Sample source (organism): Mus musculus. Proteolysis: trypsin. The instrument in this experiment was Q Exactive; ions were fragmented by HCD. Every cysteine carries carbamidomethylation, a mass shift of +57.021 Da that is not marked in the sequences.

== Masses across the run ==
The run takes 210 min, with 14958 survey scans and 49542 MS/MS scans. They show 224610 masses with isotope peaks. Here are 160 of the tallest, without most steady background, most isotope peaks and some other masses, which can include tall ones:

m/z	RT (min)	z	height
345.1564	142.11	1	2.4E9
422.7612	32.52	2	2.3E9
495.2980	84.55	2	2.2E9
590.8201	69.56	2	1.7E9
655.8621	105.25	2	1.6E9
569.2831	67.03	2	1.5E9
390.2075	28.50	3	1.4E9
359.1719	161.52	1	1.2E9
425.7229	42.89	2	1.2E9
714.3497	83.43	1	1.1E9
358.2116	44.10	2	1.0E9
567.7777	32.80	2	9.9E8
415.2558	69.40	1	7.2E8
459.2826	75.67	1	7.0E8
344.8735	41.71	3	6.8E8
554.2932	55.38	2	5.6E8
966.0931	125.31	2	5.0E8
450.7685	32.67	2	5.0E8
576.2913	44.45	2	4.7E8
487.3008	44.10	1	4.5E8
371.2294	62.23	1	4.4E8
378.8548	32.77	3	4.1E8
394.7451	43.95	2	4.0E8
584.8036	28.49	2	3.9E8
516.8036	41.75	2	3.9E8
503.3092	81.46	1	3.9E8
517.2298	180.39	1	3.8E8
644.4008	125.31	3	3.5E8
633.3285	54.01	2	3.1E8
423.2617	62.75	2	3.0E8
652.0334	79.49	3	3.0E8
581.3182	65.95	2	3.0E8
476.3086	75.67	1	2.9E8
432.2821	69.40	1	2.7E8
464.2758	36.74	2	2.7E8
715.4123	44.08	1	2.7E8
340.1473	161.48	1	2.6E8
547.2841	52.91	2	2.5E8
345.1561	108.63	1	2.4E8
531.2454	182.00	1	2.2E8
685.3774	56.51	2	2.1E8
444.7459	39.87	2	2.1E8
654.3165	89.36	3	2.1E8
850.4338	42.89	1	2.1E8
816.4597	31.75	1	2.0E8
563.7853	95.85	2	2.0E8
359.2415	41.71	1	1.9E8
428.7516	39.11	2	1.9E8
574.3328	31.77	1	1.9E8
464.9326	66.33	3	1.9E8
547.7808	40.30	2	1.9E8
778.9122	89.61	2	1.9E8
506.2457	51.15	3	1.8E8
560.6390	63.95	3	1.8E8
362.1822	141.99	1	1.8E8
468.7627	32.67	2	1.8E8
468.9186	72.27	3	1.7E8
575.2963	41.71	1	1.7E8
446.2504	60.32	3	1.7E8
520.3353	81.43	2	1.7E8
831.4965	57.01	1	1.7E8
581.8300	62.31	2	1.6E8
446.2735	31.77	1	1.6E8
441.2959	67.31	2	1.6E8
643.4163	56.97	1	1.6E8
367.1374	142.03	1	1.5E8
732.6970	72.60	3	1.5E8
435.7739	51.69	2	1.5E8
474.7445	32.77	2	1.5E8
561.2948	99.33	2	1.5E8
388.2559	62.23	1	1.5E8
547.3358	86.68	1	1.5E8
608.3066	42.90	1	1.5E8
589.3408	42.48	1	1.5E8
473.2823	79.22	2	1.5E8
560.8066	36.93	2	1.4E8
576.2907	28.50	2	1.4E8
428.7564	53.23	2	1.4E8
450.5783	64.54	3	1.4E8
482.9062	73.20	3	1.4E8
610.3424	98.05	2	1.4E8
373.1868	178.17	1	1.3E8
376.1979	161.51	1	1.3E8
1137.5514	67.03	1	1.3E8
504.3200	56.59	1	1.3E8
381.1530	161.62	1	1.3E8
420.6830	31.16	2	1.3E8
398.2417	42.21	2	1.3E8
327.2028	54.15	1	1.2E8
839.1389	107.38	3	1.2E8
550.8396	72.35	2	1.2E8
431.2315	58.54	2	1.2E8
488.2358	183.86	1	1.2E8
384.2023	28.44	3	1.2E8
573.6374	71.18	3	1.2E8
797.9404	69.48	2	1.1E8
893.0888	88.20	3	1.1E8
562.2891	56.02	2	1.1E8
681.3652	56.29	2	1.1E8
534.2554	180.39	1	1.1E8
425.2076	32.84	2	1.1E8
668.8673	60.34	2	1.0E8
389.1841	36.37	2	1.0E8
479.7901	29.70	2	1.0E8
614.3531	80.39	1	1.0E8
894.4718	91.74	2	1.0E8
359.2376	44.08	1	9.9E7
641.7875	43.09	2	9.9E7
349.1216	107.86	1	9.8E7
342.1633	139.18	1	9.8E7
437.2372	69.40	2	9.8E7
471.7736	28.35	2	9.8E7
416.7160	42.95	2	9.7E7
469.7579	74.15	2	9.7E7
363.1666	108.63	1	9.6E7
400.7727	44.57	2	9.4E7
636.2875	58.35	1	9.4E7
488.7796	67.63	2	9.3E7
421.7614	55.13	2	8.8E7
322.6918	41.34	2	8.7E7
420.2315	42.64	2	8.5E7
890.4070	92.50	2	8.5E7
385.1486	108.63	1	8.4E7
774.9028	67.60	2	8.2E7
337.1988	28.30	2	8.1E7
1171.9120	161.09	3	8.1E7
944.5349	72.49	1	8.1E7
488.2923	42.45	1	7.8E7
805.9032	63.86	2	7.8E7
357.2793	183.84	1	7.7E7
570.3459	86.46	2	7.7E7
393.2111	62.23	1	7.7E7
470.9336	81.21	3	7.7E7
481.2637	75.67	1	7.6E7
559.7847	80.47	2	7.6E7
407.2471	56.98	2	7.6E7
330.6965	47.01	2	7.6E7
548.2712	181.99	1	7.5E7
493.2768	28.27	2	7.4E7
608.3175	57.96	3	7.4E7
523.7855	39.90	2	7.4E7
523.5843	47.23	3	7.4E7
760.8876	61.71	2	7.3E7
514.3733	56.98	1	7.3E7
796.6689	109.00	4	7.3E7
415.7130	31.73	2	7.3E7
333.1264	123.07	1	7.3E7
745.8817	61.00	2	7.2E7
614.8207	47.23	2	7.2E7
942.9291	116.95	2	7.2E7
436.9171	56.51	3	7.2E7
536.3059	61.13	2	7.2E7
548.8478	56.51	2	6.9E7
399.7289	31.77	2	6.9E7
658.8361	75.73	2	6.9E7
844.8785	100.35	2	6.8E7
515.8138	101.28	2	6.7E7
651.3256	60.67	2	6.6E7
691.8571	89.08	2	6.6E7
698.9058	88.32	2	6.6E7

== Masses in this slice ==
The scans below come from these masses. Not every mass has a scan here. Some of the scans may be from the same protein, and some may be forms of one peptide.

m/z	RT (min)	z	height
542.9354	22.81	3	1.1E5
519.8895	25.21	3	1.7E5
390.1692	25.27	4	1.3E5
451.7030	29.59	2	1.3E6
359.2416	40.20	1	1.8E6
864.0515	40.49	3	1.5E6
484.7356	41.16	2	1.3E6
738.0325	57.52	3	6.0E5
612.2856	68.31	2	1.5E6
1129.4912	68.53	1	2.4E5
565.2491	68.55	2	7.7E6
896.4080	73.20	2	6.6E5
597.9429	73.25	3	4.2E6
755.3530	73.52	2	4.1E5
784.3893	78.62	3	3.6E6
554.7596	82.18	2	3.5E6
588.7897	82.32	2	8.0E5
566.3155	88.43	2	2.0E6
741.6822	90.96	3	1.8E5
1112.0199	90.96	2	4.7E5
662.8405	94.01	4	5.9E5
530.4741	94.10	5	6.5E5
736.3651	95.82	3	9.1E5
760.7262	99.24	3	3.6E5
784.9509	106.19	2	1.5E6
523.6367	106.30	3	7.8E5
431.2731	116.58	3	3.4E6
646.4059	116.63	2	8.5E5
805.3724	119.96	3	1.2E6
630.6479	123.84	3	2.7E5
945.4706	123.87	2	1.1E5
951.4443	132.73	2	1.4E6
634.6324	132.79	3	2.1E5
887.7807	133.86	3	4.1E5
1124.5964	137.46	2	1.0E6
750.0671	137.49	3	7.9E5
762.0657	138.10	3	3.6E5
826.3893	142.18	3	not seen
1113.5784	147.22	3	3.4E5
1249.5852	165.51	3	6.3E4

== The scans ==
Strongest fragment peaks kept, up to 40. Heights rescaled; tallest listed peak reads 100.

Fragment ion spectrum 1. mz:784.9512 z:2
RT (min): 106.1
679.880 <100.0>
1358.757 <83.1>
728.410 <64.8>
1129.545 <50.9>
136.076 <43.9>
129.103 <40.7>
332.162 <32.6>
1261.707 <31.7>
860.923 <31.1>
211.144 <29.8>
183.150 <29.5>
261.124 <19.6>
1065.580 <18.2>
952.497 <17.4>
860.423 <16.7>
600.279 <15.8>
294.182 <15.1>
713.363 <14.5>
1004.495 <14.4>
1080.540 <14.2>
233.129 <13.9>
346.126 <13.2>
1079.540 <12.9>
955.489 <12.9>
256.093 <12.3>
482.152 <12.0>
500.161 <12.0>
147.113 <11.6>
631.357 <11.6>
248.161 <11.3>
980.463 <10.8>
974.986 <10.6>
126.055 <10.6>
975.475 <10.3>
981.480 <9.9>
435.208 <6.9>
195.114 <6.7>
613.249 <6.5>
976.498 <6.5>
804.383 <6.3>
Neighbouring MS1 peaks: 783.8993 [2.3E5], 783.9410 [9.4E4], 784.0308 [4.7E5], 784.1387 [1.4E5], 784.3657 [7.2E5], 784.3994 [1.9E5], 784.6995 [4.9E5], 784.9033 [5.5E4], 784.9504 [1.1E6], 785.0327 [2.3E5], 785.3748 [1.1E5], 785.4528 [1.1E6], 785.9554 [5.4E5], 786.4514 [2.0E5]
Best hit: IPPPVIMVQNVSFK (confident, 99%)
From: ATP-binding cassette sub-family F member 2 (Abcf2, Q99LE6)
Annotation: 129.103 [y1-H2O], 147.113 [y1], 183.150 [a2], 195.114 [PP internal], 211.144 [b2], 294.182 [y2], 631.357 [y11^2+], 679.880 [y12^2+], 728.410 [y13^2+], 952.497 [y8], 1065.580 [y9], 1261.707 [y11], 1358.757 [y12]

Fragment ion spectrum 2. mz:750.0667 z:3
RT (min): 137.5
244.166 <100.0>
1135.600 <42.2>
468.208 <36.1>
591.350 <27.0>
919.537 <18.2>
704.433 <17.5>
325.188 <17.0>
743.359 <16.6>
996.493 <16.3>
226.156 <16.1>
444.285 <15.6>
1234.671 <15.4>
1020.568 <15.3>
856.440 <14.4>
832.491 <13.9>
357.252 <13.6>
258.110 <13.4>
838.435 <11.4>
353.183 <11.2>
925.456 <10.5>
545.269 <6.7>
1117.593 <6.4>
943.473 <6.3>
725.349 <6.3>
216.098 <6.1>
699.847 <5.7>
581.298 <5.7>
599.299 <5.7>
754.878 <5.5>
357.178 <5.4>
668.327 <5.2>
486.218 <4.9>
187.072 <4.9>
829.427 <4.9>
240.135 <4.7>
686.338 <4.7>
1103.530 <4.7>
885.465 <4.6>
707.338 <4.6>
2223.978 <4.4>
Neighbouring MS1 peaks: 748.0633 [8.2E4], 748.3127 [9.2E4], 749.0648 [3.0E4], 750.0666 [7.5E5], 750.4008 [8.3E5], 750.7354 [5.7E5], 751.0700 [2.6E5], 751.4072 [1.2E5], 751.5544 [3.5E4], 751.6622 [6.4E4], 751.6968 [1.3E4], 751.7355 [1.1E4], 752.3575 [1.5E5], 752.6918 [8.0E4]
Best hit: EGALDLSGLSAVDTSQLFSIPK (confident, 99%)
From: Phosphoenolpyruvate carboxykinase [GTP], mitochondrial (Pck2, Q8BH04)
Annotation: 187.072 [b2], 216.098 [SQ internal], 226.156 [y2-H2O], 244.166 [y2], 258.110 [b3], 353.183 [b4-H2O], 357.178 [GALD internal], 357.252 [y3], 444.285 [y4], 468.208 [b5-H2O], 486.218 [b5], 581.298 [b6-H2O], 591.350 [y5], 599.299 [b6], 668.327 [b7-H2O], 686.338 [b7], 704.433 [y6], 725.349 [b8-H2O], 743.359 [b8], 832.491 [y7], 838.435 [b9-H2O], 856.440 [b9], 919.537 [y8], 925.456 [b10-H2O], 943.473 [b10], 996.493 [b11-H2O], 1020.568 [y9], 1117.593 [y10-H2O], 1135.600 [y10], 1234.671 [y11]

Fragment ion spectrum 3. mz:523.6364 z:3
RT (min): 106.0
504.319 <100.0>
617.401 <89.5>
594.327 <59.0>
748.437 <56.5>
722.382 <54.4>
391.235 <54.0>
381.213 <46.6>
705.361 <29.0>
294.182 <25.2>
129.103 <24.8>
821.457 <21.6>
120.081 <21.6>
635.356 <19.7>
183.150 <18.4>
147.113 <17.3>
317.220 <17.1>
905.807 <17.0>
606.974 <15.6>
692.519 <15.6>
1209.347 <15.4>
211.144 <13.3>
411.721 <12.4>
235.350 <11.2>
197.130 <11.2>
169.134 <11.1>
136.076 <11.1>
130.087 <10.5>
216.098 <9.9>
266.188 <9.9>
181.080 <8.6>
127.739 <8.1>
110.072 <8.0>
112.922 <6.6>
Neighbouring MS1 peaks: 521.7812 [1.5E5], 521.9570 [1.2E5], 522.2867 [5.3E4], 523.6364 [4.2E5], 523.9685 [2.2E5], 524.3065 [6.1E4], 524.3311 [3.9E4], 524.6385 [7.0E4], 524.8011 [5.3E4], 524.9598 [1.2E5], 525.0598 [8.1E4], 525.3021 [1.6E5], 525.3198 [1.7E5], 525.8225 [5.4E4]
The same neutral mass as scan 1, in a different charge state and at about the same time. The peaks in common include scan 1's b2, y1 and y2.
Best hit: IPPPVIMVQNVSFK (confident, 99%)
From: ATP-binding cassette sub-family F member 2 (Abcf2, Q99LE6)
Annotation: 120.081 [immonium F], 129.103 [y1-H2O], 130.087 [y1-NH3], 147.113 [y1], 169.134 [PV-CO internal], 183.150 [a2], 197.130 [PV internal], 211.144 [b2], 294.182 [y2], 381.213 [y3], 391.235 [PPPV internal], 504.319 [b5], 594.327 [y5], 617.401 [b6], 635.356 [PPPVIM internal], 705.361 [y6-NH3], 722.382 [y6], 748.437 [b7], 821.457 [y7]

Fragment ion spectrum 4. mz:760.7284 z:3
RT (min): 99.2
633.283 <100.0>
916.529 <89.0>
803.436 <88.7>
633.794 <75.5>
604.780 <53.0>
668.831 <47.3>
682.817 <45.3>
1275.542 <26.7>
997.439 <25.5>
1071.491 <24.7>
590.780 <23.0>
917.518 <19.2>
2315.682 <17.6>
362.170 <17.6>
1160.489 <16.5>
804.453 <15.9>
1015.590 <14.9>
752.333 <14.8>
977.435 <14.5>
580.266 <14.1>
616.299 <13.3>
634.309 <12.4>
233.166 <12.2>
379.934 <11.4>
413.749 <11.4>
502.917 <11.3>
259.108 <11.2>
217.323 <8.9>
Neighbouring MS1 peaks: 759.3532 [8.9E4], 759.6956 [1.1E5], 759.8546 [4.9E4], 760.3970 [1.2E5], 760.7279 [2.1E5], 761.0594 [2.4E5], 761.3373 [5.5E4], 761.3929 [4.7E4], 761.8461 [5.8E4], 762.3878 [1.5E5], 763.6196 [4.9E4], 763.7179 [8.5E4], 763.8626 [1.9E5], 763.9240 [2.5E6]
Best hit: (-17.03)-QFEEPRPGFHGVLGINSVTGR (fairly confident, 90%)
From: Anoctamin-10 (Ano10, Q8BH79)
Annotation: 259.108 [b2], 604.780 [b10^2+], 616.299 [y6-NH3], 633.283 [b11^2+], 682.817 [b12^2+], 752.333 [b6-H2O], 803.436 [y8], 916.529 [y9], 1015.590 [y10], 1071.491 [b9]

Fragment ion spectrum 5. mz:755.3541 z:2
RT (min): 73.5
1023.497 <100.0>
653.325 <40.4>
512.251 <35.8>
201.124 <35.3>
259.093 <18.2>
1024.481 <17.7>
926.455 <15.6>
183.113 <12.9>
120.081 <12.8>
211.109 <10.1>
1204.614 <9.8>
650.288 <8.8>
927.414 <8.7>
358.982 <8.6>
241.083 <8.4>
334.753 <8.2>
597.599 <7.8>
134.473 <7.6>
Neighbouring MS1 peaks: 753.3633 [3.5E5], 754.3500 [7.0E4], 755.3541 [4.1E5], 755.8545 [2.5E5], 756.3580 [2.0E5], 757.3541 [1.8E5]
Best hit: EVEEPCIYESVR (fairly confident, 90%)
From: Dual adapter for phosphotyrosine and 3-phosphotyrosine and 3-phosphoinositide (Dapp1, Q9QXT1)
Annotation: 201.124 [a2], 211.109 [b2-H2O], 241.083 [EE-H2O internal], 259.093 [EE internal], 512.251 [y8^2+], 653.325 [y5], 926.455 [y7], 1023.497 [y8]

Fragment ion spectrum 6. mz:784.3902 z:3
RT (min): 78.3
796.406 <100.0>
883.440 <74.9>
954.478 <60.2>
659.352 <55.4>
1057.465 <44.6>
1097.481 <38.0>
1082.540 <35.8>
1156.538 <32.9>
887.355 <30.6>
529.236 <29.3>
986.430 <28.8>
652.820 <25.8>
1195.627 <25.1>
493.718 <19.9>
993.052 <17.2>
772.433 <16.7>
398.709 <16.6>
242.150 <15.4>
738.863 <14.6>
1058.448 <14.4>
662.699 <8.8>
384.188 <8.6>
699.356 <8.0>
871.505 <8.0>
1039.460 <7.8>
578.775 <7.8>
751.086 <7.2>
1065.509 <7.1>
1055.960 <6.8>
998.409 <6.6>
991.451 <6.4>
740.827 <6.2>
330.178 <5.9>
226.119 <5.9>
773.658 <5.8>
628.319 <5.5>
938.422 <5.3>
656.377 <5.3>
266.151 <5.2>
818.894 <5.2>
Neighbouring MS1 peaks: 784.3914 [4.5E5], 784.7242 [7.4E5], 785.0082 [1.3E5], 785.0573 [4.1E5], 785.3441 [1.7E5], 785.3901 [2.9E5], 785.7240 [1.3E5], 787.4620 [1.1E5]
Best hit: DTSDIEEHAVPSAQVLPAQSTR (tentative, 60%)
From: 2 cell stage variable group member 2A (Tcstv2a, O70616), if the peptide is right
Annotation: 330.178 [y6^2+], 659.352 [y6], 740.827 [b14^2+], 772.433 [y7], 871.505 [y8], 998.409 [b9], 1097.481 [b10]

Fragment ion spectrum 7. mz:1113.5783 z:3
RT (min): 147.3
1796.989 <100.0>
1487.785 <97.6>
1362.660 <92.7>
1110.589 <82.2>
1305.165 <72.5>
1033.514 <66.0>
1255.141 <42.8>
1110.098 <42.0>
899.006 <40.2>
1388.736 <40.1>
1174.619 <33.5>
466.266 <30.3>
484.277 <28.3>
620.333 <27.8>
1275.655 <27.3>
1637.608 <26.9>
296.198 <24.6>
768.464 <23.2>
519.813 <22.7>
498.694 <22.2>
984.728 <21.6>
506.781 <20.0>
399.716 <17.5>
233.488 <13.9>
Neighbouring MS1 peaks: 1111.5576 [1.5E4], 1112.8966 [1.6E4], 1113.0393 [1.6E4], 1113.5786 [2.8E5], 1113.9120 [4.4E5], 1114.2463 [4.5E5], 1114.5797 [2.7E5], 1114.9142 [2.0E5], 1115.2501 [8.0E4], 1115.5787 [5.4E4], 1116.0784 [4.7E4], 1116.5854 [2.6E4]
Best hit: VTLSTLDTCESSFTPLVVIELAQDVKDETK (fairly confident, 90%)
From: Anoctamin-10 (Ano10, Q8BH79)
Annotation: 296.198 [b3-H2O], 484.277 [b5-H2O], 620.333 [y5], 899.006 [y16^2+], 1033.514 [y9], 1110.098 [y20^2+], 1174.619 [y21^2+], 1275.655 [y11], 1305.165 [y23^2+], 1362.660 [y24^2+], 1388.736 [y12], 1487.785 [y13], 1796.989 [y16]

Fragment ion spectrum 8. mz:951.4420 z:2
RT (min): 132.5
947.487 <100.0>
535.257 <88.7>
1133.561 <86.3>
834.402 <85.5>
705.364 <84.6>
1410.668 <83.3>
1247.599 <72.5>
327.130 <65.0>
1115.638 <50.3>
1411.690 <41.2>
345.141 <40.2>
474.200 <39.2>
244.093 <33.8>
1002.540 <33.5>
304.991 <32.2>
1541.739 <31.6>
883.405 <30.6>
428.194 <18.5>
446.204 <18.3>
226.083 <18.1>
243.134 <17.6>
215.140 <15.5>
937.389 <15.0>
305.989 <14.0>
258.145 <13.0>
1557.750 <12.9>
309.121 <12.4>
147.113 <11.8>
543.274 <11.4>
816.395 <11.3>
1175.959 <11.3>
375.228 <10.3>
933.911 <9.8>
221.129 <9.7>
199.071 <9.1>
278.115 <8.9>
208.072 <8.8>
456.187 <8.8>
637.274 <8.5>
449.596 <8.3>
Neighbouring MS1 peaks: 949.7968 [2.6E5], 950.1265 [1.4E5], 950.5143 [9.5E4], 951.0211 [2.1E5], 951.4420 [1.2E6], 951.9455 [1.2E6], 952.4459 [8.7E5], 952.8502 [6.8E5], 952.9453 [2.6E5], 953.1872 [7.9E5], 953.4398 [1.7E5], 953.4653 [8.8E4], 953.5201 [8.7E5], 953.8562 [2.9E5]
Best hit: ENTFYNWLEGLCVEK (confident, 99%)
From: ERO1-like protein alpha (Ero1a, Q8R180)
Annotation: 147.113 [y1], 215.140 [LE-CO internal], 226.083 [b2-H2O], 243.134 [LE internal], 244.093 [b2], 258.145 [y2-H2O], 278.115 [YN internal], 327.130 [b3-H2O], 345.141 [b3], 375.228 [y3], 474.200 [b4-H2O], 535.257 [y4], 705.364 [y6], 816.395 [y7-H2O], 834.402 [y7], 937.389 [b7-H2O], 947.487 [y8], 1133.561 [y9], 1247.599 [y10], 1410.668 [y11], 1557.750 [y12]

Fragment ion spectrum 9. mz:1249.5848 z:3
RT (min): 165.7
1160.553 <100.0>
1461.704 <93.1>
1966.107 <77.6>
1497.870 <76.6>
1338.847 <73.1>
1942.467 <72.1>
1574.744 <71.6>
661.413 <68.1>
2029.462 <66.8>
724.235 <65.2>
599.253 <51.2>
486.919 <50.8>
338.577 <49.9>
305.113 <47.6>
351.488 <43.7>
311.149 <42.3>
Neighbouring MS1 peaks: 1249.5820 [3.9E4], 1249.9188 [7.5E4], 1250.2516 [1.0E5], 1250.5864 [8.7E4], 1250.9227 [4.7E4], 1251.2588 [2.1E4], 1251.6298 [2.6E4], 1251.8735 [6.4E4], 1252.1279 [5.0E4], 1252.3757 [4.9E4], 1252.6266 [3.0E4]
Best hit: GTPPDMPVFTEQMQVQEEQIDSVMDWLTNQPR (tentative, 60%)
From: BOS complex subunit NCLN (Ncln, Q8VCM8), if the peptide is right
Annotation: 599.253 [b6], 1160.553 [y9], 1461.704 [y12], 1574.744 [y13]

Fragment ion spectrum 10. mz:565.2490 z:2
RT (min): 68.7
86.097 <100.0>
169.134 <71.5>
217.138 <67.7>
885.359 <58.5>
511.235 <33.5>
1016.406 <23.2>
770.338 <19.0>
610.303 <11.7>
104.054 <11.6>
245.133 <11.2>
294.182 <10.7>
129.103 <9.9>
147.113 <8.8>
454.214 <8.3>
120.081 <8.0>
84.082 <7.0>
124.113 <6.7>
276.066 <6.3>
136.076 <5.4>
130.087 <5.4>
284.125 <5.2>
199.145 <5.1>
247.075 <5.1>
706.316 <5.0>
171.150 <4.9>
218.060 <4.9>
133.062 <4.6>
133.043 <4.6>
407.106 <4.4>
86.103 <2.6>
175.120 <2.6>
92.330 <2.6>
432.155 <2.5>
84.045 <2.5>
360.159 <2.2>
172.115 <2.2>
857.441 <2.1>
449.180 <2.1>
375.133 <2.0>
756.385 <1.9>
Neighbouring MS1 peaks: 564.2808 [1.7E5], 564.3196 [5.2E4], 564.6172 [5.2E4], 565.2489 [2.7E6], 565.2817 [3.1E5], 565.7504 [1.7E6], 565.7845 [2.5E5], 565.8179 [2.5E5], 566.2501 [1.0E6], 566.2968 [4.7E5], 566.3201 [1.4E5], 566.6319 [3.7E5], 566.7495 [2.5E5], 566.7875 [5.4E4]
Best hit: IMDCVGCFK (confident, 99%)
From: ERO1-like protein alpha (Ero1a, Q8R180)
Annotation: 84.082 [immonium K-NH3], 86.097 [immonium L/I], 104.054 [immonium M], 120.081 [immonium F], 129.103 [y1-H2O], 130.087 [y1-NH3], 133.043 [immonium C(cam)], 147.113 [y1], 217.138 [a2], 218.060 [GC internal], 245.133 [b2], 247.075 [MD internal], 276.066 [DC internal], 294.182 [y2], 360.159 [b3], 375.133 [DCV internal], 407.106 [MDC internal], 432.155 [DCVG internal], 454.214 [y3], 511.235 [y4], 610.303 [y5], 770.338 [y6], 885.359 [y7], 1016.406 [y8]

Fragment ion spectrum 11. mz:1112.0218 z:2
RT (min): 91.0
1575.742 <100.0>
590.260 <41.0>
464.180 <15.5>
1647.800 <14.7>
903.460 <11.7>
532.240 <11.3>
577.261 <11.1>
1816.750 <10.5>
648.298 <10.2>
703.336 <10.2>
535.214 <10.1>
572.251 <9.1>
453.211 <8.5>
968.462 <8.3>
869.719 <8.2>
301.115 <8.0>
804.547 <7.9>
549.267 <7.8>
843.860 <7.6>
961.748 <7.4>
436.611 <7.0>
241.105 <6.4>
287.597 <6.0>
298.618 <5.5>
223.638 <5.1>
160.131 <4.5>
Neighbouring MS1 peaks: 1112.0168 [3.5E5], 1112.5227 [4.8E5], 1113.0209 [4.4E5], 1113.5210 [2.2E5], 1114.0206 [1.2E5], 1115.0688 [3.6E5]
Best hit: GGDYALAPGSQTSDLSLPDCKA (fairly confident, 90%)
From: MHC class I antigen (H2-K1, W5XHY0)
Annotation: 464.180 [b5], 549.267 [a6], 572.251 [y5-H2O], 577.261 [b6], 590.260 [y5], 648.298 [b7], 903.460 [y8], 1575.742 [y15]

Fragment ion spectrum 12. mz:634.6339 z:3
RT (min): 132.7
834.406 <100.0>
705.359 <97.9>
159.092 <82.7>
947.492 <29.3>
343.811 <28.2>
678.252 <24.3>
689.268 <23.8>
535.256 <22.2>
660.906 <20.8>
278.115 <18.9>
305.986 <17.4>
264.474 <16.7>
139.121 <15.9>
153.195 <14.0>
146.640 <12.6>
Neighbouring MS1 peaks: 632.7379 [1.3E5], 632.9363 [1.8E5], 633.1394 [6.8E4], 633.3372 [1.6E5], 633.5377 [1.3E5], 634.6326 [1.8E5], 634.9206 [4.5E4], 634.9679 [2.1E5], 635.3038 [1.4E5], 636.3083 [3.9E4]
Same neutral mass as scan 8, in a different charge state and at about the same time. Shared peaks include that scan's y4, y6, y7 and y8.
Best hit: ENTFYNWLEGLCVEK (fairly confident, 90%)
From: ERO1-like protein alpha (Ero1a, Q8R180)
Annotation: 159.092 [immonium W], 278.115 [YN internal], 535.256 [y4], 705.359 [y6], 834.406 [y7], 947.492 [y8]

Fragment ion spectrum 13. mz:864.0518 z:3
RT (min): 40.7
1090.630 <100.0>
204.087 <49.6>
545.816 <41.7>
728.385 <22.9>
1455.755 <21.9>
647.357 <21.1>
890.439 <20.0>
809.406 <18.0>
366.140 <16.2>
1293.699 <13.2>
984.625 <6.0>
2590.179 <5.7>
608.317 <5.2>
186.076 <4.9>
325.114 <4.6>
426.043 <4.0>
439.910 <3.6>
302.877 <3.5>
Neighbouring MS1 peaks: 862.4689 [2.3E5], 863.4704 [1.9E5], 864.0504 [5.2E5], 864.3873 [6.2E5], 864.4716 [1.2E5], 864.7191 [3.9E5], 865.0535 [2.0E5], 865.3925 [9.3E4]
Best hit: unidentified

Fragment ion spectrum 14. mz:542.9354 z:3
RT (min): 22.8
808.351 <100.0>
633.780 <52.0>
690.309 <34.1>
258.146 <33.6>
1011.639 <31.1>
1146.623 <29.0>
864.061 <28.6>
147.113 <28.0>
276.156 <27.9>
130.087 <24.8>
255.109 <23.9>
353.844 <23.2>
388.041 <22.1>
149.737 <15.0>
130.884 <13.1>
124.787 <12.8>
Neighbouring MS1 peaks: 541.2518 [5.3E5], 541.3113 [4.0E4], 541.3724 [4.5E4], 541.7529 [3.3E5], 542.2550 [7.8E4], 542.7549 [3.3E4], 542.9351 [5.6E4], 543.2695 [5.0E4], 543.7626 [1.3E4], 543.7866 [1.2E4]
Best hit: no confident match

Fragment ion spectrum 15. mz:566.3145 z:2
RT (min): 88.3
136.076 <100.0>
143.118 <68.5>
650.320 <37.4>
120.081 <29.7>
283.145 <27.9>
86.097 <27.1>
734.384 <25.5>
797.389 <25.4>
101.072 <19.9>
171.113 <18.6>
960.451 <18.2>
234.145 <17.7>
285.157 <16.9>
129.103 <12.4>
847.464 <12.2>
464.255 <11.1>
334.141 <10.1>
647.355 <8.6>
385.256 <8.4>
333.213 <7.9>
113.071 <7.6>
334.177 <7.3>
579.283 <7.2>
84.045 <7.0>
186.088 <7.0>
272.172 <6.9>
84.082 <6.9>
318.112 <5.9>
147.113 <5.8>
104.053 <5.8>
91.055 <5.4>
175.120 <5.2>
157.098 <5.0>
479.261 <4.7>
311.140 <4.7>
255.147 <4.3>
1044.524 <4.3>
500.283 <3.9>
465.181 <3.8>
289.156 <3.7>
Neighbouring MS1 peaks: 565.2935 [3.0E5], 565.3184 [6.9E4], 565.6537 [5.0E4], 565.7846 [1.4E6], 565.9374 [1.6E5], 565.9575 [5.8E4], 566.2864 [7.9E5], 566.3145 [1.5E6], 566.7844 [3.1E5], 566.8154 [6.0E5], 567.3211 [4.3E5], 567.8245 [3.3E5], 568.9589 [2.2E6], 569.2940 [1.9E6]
Best hit: VGQISFDLPR (confident, 99%)
From: Mitochondrial inner membrane m-AAA protease component AFG3L2 (Afg3l2, Q8JZQ2)
Annotation: 84.045 [immonium Q-NH3], 86.097 [immonium L/I], 101.072 [immonium Q], 120.081 [immonium F], 129.103 [a2], 157.098 [b2], 175.120 [y1], 255.147 [y2-NH3], 272.172 [y2], 285.157 [b3], 385.256 [y3], 479.261 [y8-H2O^2+], 500.283 [y4], 647.355 [y5], 734.384 [y6], 847.464 [y7]
Probable second peptide in the scan: GIYFADMVSK (2+, m/z 565.78): 147.113 [y1], 171.113 [b2], 234.145 [y2], 333.213 [y3], 334.177 [b3], 464.255 [y4], 579.283 [y5], 650.320 [y6], 797.389 [y7], 960.451 [y8]

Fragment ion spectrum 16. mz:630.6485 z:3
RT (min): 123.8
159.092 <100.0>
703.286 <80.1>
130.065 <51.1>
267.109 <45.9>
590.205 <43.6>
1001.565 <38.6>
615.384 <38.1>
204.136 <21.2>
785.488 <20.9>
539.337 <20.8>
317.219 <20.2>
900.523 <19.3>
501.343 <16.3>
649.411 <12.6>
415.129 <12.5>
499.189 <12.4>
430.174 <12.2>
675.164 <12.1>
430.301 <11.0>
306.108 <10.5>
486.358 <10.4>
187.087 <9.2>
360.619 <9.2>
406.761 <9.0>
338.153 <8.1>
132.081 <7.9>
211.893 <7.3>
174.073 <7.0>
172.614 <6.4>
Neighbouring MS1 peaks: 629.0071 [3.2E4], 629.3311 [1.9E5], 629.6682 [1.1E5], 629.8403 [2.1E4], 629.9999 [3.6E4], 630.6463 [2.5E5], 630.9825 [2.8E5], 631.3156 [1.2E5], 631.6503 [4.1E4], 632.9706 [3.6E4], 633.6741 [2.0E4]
Best hit: HEYCIWTDGLNALLGK (confident, 99%)
From: Engulfment and cell motility protein 1 (Elmo1, Q8BPU7)
Annotation: 159.092 [immonium W], 204.136 [y2], 267.109 [b2], 317.219 [y3], 430.174 [b3], 430.301 [y4], 501.343 [y5], 590.205 [b4], 615.384 [y6], 703.286 [b5], 785.488 [y8], 900.523 [y9], 1001.565 [y10]

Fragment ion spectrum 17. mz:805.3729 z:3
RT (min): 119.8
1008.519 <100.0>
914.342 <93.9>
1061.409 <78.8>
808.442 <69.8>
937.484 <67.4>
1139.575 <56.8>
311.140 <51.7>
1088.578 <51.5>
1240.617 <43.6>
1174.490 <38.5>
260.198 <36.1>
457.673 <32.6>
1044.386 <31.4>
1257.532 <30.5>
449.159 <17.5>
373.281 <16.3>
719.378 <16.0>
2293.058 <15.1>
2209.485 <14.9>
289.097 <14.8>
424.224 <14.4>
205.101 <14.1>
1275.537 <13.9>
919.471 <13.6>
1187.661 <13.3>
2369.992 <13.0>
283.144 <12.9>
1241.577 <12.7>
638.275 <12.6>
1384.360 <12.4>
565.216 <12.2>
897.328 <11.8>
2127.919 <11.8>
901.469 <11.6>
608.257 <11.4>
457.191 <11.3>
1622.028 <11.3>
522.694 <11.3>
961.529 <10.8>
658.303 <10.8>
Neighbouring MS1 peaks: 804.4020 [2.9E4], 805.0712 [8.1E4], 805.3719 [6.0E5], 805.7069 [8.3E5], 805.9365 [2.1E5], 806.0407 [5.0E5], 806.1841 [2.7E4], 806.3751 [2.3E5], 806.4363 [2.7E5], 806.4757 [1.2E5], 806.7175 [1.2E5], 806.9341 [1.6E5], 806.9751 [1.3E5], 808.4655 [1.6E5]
Best hit: GFHDNNNDFLTMAECQFIIK (confident, 99%)
From: Anoctamin-10 (Ano10, Q8BH79)
Annotation: 205.101 [b2], 260.198 [y2], 289.097 [CQ internal], 373.281 [y3], 449.159 [b8-NH3^2+], 457.191 [b4], 457.673 [b8^2+], 522.694 [b9-NH3^2+], 638.275 [b11^2+], 808.442 [y6], 897.328 [b8-NH3], 914.342 [b8], 919.471 [y7-H2O], 937.484 [y7], 1008.519 [y8], 1044.386 [b9-NH3], 1061.409 [b9], 1139.575 [y9], 1174.490 [b10], 1240.617 [y10], 1257.532 [b11-H2O], 1275.537 [b11]

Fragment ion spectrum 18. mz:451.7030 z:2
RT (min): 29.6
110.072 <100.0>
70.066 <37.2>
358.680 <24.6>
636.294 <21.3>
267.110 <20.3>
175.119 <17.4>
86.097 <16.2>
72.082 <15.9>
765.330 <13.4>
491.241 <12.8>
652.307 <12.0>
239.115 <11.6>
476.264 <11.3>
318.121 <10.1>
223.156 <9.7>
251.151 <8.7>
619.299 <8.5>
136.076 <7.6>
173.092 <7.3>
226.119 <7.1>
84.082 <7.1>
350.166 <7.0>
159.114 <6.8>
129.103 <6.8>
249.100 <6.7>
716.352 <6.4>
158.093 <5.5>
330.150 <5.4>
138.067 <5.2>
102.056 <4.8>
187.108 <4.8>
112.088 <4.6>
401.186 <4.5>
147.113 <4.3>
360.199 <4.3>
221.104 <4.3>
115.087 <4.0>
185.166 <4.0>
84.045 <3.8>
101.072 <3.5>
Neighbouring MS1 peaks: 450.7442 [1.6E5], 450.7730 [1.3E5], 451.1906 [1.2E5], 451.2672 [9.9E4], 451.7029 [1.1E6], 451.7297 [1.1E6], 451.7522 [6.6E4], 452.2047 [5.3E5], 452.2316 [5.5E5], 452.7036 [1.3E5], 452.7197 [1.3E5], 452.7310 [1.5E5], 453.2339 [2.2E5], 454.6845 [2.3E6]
Best hit: HECPFGR (confident, 99%)
From: Engulfment and cell motility protein 1 (Elmo1, Q8BPU7) (or a close relative)
Annotation: 70.066 [immonium P], 84.045 [immonium E-H2O], 102.056 [immonium E], 110.072 [immonium H], 112.088 [immonium R-NH3], 158.093 [y1-NH3], 175.119 [y1], 239.115 [a2], 249.100 [b2-H2O], 267.110 [b2], 476.264 [y4], 636.294 [y5], 765.330 [y6]

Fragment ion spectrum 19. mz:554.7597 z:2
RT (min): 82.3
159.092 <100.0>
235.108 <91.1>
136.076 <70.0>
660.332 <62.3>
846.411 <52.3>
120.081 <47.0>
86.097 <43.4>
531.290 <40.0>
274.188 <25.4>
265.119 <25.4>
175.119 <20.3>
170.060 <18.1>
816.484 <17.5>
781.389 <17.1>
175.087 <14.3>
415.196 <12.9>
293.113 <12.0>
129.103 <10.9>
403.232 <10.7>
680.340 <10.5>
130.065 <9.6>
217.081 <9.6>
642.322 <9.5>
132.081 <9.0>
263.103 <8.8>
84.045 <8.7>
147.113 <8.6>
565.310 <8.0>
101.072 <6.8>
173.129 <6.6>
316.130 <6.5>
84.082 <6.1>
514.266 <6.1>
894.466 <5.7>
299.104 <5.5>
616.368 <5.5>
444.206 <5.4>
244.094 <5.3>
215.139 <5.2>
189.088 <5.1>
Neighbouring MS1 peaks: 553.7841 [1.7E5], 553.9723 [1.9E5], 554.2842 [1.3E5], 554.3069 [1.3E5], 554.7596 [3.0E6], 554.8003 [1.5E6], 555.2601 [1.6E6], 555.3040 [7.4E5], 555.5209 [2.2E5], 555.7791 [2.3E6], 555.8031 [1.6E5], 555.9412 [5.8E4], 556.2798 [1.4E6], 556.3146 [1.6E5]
Best hit: DFWEQEVR (confident, 99%)
From: Phosphoenolpyruvate carboxykinase [GTP], mitochondrial (Pck2, Q8BH04)
Annotation: 84.045 [immonium E-H2O], 101.072 [immonium Q], 120.081 [immonium F], 159.092 [immonium W], 175.119 [y1], 235.108 [a2], 263.103 [b2], 274.188 [y2], 316.130 [WE internal], 403.232 [y3], 415.196 [y6-NH3^2+], 514.266 [y4-NH3], 531.290 [y4], 642.322 [y5-H2O], 660.332 [y5], 846.411 [y6]

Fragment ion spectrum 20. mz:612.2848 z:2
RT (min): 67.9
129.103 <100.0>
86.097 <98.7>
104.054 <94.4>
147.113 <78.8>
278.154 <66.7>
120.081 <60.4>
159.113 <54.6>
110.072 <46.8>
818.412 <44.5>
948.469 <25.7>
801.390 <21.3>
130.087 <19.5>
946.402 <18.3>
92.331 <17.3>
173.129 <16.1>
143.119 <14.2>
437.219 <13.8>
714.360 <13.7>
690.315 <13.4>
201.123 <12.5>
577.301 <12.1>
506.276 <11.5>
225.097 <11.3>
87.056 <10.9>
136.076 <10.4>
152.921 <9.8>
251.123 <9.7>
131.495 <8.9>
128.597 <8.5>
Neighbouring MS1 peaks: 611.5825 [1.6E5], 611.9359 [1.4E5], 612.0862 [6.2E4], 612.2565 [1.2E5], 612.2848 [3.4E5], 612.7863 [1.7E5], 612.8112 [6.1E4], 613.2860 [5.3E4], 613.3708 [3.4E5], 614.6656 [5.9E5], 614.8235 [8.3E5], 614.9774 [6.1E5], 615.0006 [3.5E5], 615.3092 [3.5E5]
Best hit: SGMFSHALDMK (confident, 99%)
From: Acetyl-coenzyme A transporter 1 (Slc33a1, Q99J27)
Annotation: 86.097 [immonium L/I], 104.054 [immonium M], 110.072 [immonium H], 120.081 [immonium F], 129.103 [y1-H2O], 130.087 [y1-NH3], 147.113 [y1], 225.097 [SH internal], 278.154 [y2], 577.301 [y5], 714.360 [y6], 801.390 [y7], 946.402 [b9], 948.469 [y8]

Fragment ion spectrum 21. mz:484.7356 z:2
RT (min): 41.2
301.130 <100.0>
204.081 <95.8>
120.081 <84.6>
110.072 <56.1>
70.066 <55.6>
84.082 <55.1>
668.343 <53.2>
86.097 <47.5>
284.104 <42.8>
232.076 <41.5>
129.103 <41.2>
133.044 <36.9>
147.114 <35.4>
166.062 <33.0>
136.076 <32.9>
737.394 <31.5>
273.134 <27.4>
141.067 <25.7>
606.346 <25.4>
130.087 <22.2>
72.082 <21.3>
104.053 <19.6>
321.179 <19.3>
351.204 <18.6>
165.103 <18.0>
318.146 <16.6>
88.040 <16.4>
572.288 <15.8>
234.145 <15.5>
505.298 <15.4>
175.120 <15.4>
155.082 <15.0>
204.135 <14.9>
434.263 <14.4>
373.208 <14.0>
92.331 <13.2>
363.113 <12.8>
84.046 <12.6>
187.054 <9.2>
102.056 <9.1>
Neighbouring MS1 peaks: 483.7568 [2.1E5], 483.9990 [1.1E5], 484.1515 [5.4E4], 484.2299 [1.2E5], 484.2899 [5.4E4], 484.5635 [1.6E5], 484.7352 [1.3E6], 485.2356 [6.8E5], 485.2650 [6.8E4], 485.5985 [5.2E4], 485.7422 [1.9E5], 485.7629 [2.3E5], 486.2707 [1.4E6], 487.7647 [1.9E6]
Best hit: CAMTALSSK (confident, 99%)
From: T-complex protein 1 subunit eta (Cct7, P80313)
Annotation: 84.082 [immonium K-NH3], 86.097 [immonium L/I], 104.053 [immonium M], 129.103 [y1-H2O], 130.087 [y1-NH3], 133.044 [a1], 147.114 [y1], 204.081 [a2], 232.076 [b2], 234.145 [y2], 321.179 [y3], 363.113 [b3], 373.208 [TALS internal], 434.263 [y4], 505.298 [y5], 606.346 [y6], 737.394 [y7]

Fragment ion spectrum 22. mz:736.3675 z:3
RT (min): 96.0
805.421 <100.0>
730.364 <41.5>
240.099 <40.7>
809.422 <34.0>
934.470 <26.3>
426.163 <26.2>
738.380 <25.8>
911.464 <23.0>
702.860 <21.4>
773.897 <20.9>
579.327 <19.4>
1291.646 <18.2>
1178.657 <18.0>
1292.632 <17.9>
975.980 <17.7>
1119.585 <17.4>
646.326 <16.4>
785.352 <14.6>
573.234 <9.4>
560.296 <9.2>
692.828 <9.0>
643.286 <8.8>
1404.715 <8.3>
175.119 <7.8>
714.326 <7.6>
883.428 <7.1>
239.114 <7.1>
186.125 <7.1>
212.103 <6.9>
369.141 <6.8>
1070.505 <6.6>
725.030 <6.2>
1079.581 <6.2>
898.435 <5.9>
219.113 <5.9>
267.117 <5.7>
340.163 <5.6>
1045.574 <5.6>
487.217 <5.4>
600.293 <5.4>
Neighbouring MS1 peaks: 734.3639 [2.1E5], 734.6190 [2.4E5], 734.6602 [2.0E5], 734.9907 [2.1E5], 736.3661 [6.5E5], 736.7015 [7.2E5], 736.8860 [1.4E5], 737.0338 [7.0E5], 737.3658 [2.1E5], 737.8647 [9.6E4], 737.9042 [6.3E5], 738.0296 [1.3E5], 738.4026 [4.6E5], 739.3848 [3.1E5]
Best hit: QQEGFAAALGDGKEPEGIFSR (confident, 99%)
From: Large ribosomal subunit protein bL20m (Mrpl20, Q9CQL4)
Annotation: 175.119 [y1], 186.125 [GK internal], 219.113 [FA internal], 239.114 [b2-H2O], 240.099 [b2-NH3], 369.141 [b3-NH3], 426.163 [b4-NH3], 560.296 [y10^2+], 573.234 [b5-NH3], 579.327 [y5], 643.286 [b6-H2O], 646.326 [y12^2+], 692.828 [b14-H2O^2+], 702.860 [y13^2+], 714.326 [b7-H2O], 730.364 [precursor-H2O^3+], 738.380 [y14^2+], 773.897 [y15^2+], 785.352 [b8-H2O], 805.421 [y7], 809.422 [y16^2+], 898.435 [b9-H2O], 911.464 [y18^2+], 934.470 [y8], 975.980 [y19^2+], 1070.505 [b11-H2O], 1119.585 [y10], 1291.646 [y12], 1404.715 [y13]

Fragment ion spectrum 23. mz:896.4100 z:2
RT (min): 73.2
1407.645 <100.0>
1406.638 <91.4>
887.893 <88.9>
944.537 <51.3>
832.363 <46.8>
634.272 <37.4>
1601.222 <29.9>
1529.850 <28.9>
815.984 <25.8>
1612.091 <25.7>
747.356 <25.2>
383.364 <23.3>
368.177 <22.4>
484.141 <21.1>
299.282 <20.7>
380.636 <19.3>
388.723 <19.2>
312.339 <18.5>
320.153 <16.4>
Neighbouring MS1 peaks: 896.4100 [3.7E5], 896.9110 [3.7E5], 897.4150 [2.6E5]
Best hit: KPCPFWNDINQCGR (fairly confident, 90%)
From: ERO1-like protein alpha (Ero1a, Q8R180)
Annotation: 368.177 [b3-H2O], 634.272 [y5], 747.356 [y6], 832.363 [y13^2+], 887.893 [precursor-NH3^2+], 1406.638 [y11], 1407.645 [y11 iso1]

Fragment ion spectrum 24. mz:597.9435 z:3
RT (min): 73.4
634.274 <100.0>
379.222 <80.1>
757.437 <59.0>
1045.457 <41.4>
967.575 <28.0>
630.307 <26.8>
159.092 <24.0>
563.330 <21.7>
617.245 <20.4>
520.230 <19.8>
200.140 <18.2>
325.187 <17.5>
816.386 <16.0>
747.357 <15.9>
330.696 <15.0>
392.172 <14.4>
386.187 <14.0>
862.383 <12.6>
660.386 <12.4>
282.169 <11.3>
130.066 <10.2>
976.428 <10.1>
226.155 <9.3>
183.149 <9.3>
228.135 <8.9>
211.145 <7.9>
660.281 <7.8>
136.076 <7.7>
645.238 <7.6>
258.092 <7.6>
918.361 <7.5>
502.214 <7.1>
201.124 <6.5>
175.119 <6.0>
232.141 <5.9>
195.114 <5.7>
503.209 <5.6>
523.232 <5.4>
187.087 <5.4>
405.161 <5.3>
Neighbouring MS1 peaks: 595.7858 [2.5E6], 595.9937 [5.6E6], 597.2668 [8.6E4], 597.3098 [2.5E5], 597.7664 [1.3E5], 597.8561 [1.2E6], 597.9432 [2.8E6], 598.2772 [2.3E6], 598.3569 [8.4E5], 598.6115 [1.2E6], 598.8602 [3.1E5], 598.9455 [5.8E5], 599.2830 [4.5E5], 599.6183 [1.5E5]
Best hit: KPCPFWNDINQCGR (confident, 99%)
From: ERO1-like protein alpha (Ero1a, Q8R180)
Annotation: 159.092 [immonium W], 175.119 [y1], 226.155 [b2], 232.141 [y2], 258.092 [PC internal], 386.187 [b3], 392.172 [y3], 405.161 [CPF internal], 502.214 [PCPF internal], 503.209 [y4-NH3], 520.230 [y4], 523.232 [b8^2+], 617.245 [y5-NH3], 630.307 [b5], 634.274 [y5], 660.281 [PFWND internal], 747.357 [y6], 816.386 [b6], 862.383 [y7], 976.428 [y8], 1045.457 [b8]
Probable second peptide in the scan: NLPLPPPPPPR (2+, m/z 597.86): 228.135 [b2], 325.187 [b3], 563.330 [y5], 660.386 [y6], 757.437 [y7], 967.575 [y9]

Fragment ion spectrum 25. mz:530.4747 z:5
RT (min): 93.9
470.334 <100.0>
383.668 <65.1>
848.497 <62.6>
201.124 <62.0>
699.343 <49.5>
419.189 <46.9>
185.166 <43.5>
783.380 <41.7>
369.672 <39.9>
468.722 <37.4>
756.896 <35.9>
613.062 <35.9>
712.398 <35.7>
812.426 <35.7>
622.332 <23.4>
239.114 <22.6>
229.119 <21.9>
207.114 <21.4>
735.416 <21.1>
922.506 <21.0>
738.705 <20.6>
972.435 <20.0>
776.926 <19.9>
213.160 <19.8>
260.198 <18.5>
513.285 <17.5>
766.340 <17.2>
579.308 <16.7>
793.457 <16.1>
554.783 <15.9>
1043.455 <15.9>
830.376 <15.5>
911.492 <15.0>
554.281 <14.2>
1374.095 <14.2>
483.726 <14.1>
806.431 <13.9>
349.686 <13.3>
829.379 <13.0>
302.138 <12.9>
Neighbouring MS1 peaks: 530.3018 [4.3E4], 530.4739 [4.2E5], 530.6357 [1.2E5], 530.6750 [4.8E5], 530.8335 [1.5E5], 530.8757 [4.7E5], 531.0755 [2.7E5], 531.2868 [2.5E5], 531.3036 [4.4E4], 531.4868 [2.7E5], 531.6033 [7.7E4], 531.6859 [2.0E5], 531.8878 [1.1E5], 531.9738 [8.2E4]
Best hit: TVAYHEAGHAVAGWYLEHADPLLK (fairly confident, 90%)
From: Mitochondrial inner membrane m-AAA protease component AFG3L2 (Afg3l2, Q8JZQ2)
Annotation: 201.124 [b2], 260.198 [y2], 470.334 [y4], 483.726 [b9^2+], 738.705 [y20^3+], 756.896 [y13^2+], 793.457 [y7], 806.431 [y14^2+], 829.379 [b8], 922.506 [y8]

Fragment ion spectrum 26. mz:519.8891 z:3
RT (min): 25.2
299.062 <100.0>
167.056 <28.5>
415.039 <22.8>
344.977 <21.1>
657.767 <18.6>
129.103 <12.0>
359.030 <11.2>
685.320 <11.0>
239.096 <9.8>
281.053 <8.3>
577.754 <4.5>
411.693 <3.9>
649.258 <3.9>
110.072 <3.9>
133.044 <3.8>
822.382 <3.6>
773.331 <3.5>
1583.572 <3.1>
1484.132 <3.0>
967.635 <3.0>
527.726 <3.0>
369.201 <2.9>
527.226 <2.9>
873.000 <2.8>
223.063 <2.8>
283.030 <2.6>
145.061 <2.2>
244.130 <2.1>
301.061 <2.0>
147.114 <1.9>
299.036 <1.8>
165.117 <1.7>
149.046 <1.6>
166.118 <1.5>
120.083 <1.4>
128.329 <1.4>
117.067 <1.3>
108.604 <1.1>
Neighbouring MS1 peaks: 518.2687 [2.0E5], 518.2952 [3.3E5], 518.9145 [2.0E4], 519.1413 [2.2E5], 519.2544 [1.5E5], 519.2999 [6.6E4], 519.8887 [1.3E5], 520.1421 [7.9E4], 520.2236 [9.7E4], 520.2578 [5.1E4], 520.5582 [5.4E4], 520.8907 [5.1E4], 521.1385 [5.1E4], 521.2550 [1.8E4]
Best hit: SGVCTCAHGCVHGR (confident, 99%)
From: E3 ubiquitin-protein ligase RNFT1 (Rnft1, Q9DCN7)
Annotation: 110.072 [immonium H], 117.067 [a2], 133.044 [immonium C(cam)], 145.061 [b2], 244.130 [b3], 369.201 [y3], 411.693 [y7^2+], 527.226 [y9^2+], 527.726 [y9^2+ iso1], 577.754 [y10^2+], 649.258 [y11-NH3^2+], 657.767 [y11^2+], 685.320 [y6], 822.382 [y7]

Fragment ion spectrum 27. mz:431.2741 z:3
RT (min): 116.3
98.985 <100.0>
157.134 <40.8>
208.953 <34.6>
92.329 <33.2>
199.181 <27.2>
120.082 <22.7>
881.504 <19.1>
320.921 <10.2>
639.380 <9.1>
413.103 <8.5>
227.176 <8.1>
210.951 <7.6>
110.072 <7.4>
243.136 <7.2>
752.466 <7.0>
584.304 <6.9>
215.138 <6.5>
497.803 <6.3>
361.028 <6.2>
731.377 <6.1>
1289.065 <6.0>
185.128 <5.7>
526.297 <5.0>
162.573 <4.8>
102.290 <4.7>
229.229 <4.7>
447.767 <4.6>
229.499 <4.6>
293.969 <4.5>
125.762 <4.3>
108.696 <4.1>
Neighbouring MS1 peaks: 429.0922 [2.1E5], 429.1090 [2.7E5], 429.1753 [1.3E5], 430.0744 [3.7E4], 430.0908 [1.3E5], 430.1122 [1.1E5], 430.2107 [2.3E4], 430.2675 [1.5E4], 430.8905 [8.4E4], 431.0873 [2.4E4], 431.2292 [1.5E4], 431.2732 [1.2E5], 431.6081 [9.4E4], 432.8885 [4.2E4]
Best hit: ALLLEILHEIK (confident, 99%)
From: ERO1-like protein alpha (Ero1a, Q8R180)
Annotation: 110.072 [immonium H], 157.134 [a2], 185.128 [b2], 497.803 [y8^2+], 526.297 [y4], 639.380 [y5], 752.466 [y6], 881.504 [y7]

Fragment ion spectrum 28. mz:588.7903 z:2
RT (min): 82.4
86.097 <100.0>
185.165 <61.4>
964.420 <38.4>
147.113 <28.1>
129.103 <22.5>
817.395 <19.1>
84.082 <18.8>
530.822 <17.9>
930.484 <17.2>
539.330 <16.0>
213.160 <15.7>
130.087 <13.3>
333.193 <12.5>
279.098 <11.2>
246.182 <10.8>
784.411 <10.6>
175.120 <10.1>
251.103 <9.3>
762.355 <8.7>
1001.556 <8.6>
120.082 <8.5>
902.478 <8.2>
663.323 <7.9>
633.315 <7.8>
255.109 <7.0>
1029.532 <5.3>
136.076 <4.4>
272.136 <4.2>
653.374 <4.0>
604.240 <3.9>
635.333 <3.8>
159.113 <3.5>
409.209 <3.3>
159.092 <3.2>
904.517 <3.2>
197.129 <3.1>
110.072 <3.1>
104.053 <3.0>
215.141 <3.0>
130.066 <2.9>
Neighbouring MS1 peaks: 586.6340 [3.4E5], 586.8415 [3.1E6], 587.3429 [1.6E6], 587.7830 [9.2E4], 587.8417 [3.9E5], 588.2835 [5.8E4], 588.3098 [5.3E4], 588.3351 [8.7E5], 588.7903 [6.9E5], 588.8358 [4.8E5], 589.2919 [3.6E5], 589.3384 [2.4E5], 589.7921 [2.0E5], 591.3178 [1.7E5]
Best hit: VISDEGGWWK (confident, 99%)
From: Src-like-adapter (Sla, Q60898)
Annotation: 84.082 [immonium K-NH3], 86.097 [immonium L/I], 129.103 [y1-H2O], 130.087 [y1-NH3], 147.113 [y1], 159.092 [immonium W], 185.165 [a2], 213.160 [b2], 333.193 [y2], 633.315 [y5], 762.355 [y6], 964.420 [y8]

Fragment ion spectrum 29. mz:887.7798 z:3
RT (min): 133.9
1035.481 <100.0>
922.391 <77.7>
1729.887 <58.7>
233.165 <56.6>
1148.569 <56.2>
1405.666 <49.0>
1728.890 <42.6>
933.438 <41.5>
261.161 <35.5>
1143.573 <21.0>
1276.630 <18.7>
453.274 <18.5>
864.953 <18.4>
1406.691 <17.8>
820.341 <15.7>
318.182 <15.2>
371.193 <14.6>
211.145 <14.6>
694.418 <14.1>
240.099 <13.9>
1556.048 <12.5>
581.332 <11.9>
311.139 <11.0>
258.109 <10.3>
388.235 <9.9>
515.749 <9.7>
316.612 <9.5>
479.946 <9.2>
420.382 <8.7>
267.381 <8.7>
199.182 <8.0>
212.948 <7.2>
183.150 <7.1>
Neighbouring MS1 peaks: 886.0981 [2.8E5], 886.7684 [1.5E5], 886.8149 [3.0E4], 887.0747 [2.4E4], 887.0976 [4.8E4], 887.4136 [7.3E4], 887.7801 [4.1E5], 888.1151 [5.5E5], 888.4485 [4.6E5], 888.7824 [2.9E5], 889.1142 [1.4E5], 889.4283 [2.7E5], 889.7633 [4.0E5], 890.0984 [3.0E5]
Best hit: no reliable match

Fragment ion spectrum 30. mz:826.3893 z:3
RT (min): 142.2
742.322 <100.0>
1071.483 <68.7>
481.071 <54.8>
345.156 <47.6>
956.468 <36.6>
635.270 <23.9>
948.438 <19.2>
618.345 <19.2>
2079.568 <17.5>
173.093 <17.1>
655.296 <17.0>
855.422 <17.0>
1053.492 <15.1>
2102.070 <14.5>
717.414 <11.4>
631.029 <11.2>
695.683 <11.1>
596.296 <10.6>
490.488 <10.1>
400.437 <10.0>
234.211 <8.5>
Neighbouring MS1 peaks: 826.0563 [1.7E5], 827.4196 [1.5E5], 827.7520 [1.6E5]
Best hit: no peptide assigned

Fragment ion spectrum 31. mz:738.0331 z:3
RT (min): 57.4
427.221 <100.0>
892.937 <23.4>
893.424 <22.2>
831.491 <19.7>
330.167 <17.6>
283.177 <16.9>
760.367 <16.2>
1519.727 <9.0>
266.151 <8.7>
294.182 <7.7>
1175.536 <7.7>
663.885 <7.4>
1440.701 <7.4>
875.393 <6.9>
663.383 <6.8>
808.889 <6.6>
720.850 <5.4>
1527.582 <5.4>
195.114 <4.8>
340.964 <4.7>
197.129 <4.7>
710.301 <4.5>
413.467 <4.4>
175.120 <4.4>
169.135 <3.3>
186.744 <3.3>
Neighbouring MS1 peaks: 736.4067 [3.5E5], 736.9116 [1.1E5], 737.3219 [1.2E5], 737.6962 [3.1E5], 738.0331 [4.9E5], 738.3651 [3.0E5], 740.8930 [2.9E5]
Best hit: GSSLPGKPSSPHSGQDPPAPPVD via the M+1 peak (tentative, 60%)
From: Small integral membrane protein 14 (Smim14, Q91VT8), if the peptide is right
Annotation: 169.135 [PV-CO internal], 195.114 [PP internal], 197.129 [PV internal], 266.151 [PPA internal], 283.177 [PGK internal], 294.182 [PPV internal], 330.167 [y3], 427.221 [y4], 760.367 [b16^2+], 808.889 [b17^2+], 892.937 [b19^2+], 1519.727 [b16]

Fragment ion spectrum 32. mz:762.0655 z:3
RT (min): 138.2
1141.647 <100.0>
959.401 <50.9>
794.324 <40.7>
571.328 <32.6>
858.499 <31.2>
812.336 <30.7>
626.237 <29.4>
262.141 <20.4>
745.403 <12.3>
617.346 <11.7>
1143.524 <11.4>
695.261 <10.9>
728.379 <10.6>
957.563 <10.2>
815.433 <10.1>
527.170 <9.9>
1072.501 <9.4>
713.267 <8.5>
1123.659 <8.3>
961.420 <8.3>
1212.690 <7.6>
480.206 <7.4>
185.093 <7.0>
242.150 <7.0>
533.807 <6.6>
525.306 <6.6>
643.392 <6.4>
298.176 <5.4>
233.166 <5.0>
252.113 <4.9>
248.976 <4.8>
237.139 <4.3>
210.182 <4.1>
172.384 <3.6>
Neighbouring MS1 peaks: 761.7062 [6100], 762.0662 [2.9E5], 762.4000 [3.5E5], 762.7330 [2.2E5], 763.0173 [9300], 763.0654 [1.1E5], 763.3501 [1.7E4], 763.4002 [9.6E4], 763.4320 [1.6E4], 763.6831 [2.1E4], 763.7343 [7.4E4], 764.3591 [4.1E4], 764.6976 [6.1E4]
Best hit: DCHNVSVFLAPSVLQLLEDK (confident, 99%)
From: Adenine nucleotide translocase lysine N-methyltransferase (Antkmt, Q501J2)
Annotation: 185.093 [PS internal], 242.150 [LQ internal], 262.141 [y2], 480.206 [b8^2+], 525.306 [PSVLQ internal], 527.170 [b4], 571.328 [y10^2+], 617.346 [y5], 626.237 [b5], 695.261 [b6-H2O], 713.267 [b6], 728.379 [y6-NH3], 745.403 [y6], 794.324 [b7-H2O], 812.336 [b7], 858.499 [y7], 957.563 [y8], 959.401 [b8], 1072.501 [b9], 1141.647 [y10], 1143.524 [b10], 1212.690 [y11]

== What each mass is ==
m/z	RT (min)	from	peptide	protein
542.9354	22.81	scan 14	unassigned	-
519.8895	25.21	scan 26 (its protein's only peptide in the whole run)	SGVCTCAHGCVHGR	Rnft1 (rests on one peptide)
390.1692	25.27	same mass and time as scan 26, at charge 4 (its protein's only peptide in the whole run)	SGVCTCAHGCVHGR	Rnft1 (rests on one peptide)
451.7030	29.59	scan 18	HECPFGR	Elmo1 (or a close relative)
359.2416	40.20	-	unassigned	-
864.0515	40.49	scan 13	unassigned	-
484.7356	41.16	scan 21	CAMTALSSK	Cct7
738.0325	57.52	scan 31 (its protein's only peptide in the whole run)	GSSLPGKPSSPHSGQDPPAPPVD via the M+1 peak (uncertain)	Smim14, if the peptide is right (rests on one peptide)
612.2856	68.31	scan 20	SGMFSHALDMK	Slc33a1
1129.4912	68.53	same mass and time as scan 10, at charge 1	IMDCVGCFK	Ero1a
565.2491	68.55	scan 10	IMDCVGCFK	Ero1a
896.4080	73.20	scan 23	KPCPFWNDINQCGR	Ero1a
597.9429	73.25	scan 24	KPCPFWNDINQCGR	Ero1a
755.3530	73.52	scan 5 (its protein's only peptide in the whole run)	EVEEPCIYESVR	Dapp1 (rests on one peptide)
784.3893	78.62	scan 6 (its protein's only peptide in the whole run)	DTSDIEEHAVPSAQVLPAQSTR (uncertain)	Tcstv2a, if the peptide is right (rests on one peptide)
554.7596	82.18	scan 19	DFWEQEVR	Pck2
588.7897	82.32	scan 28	VISDEGGWWK	Sla
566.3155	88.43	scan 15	VGQISFDLPR	Afg3l2
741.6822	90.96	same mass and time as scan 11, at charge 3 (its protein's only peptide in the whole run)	GGDYALAPGSQTSDLSLPDCKA	H2-K1 (rests on one peptide)
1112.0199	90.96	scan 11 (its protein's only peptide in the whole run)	GGDYALAPGSQTSDLSLPDCKA	H2-K1 (rests on one peptide)
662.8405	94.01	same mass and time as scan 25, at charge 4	TVAYHEAGHAVAGWYLEHADPLLK	Afg3l2
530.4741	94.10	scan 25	TVAYHEAGHAVAGWYLEHADPLLK	Afg3l2
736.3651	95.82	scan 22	QQEGFAAALGDGKEPEGIFSR	Mrpl20
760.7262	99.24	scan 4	(-17.03)-QFEEPRPGFHGVLGINSVTGR	Ano10
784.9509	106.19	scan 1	IPPPVIMVQNVSFK	Abcf2
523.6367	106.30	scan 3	IPPPVIMVQNVSFK	Abcf2
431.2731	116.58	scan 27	ALLLEILHEIK	Ero1a
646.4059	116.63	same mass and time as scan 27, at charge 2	ALLLEILHEIK	Ero1a
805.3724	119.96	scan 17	GFHDNNNDFLTMAECQFIIK	Ano10
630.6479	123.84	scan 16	HEYCIWTDGLNALLGK	Elmo1
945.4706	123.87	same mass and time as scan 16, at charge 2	HEYCIWTDGLNALLGK	Elmo1
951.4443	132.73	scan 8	ENTFYNWLEGLCVEK	Ero1a
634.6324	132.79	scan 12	ENTFYNWLEGLCVEK	Ero1a
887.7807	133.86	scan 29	unassigned	-
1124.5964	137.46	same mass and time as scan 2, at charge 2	EGALDLSGLSAVDTSQLFSIPK	Pck2
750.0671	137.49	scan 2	EGALDLSGLSAVDTSQLFSIPK	Pck2
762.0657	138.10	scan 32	DCHNVSVFLAPSVLQLLEDK	Antkmt
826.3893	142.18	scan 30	unassigned	-
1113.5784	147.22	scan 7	VTLSTLDTCESSFTPLVVIELAQDVKDETK	Ano10
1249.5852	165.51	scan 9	GTPPDMPVFTEQMQVQEEQIDSVMDWLTNQPR (uncertain)	Ncln, if the peptide is right

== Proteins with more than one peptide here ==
- Scans 2 and 19: 2 peptides of Phosphoenolpyruvate carboxykinase [GTP], mitochondrial (Pck2, Q8BH04). These scans cover residues 579-608 of its 640 residues.
- Scans 4, 7 and 17: 3 peptides of Anoctamin-10 (Ano10, Q8BH79). These scans cover residues 3-32, 110-129 and 280-300 of its 659 residues.
- Scans 8, 10, 12, 23, 24 and 27: 4 peptides of ERO1-like protein alpha (Ero1a, Q8R180). These scans cover residues 83-96, 226-240, 338-348 and 384-392 of its 464 residues.
- Scans 15 and 25: 2 peptides of Mitochondrial inner membrane m-AAA protease component AFG3L2 (Afg3l2, Q8JZQ2). These scans cover residues 569-592 and 669-678 of its 802 residues.
- Scans 16 and 18: 2 peptides of Engulfment and cell motility protein 1 (Elmo1, Q8BPU7). These scans cover residues 409-415 and 660-675 of its 727 residues. 1 of the peptides could also come from a close relative.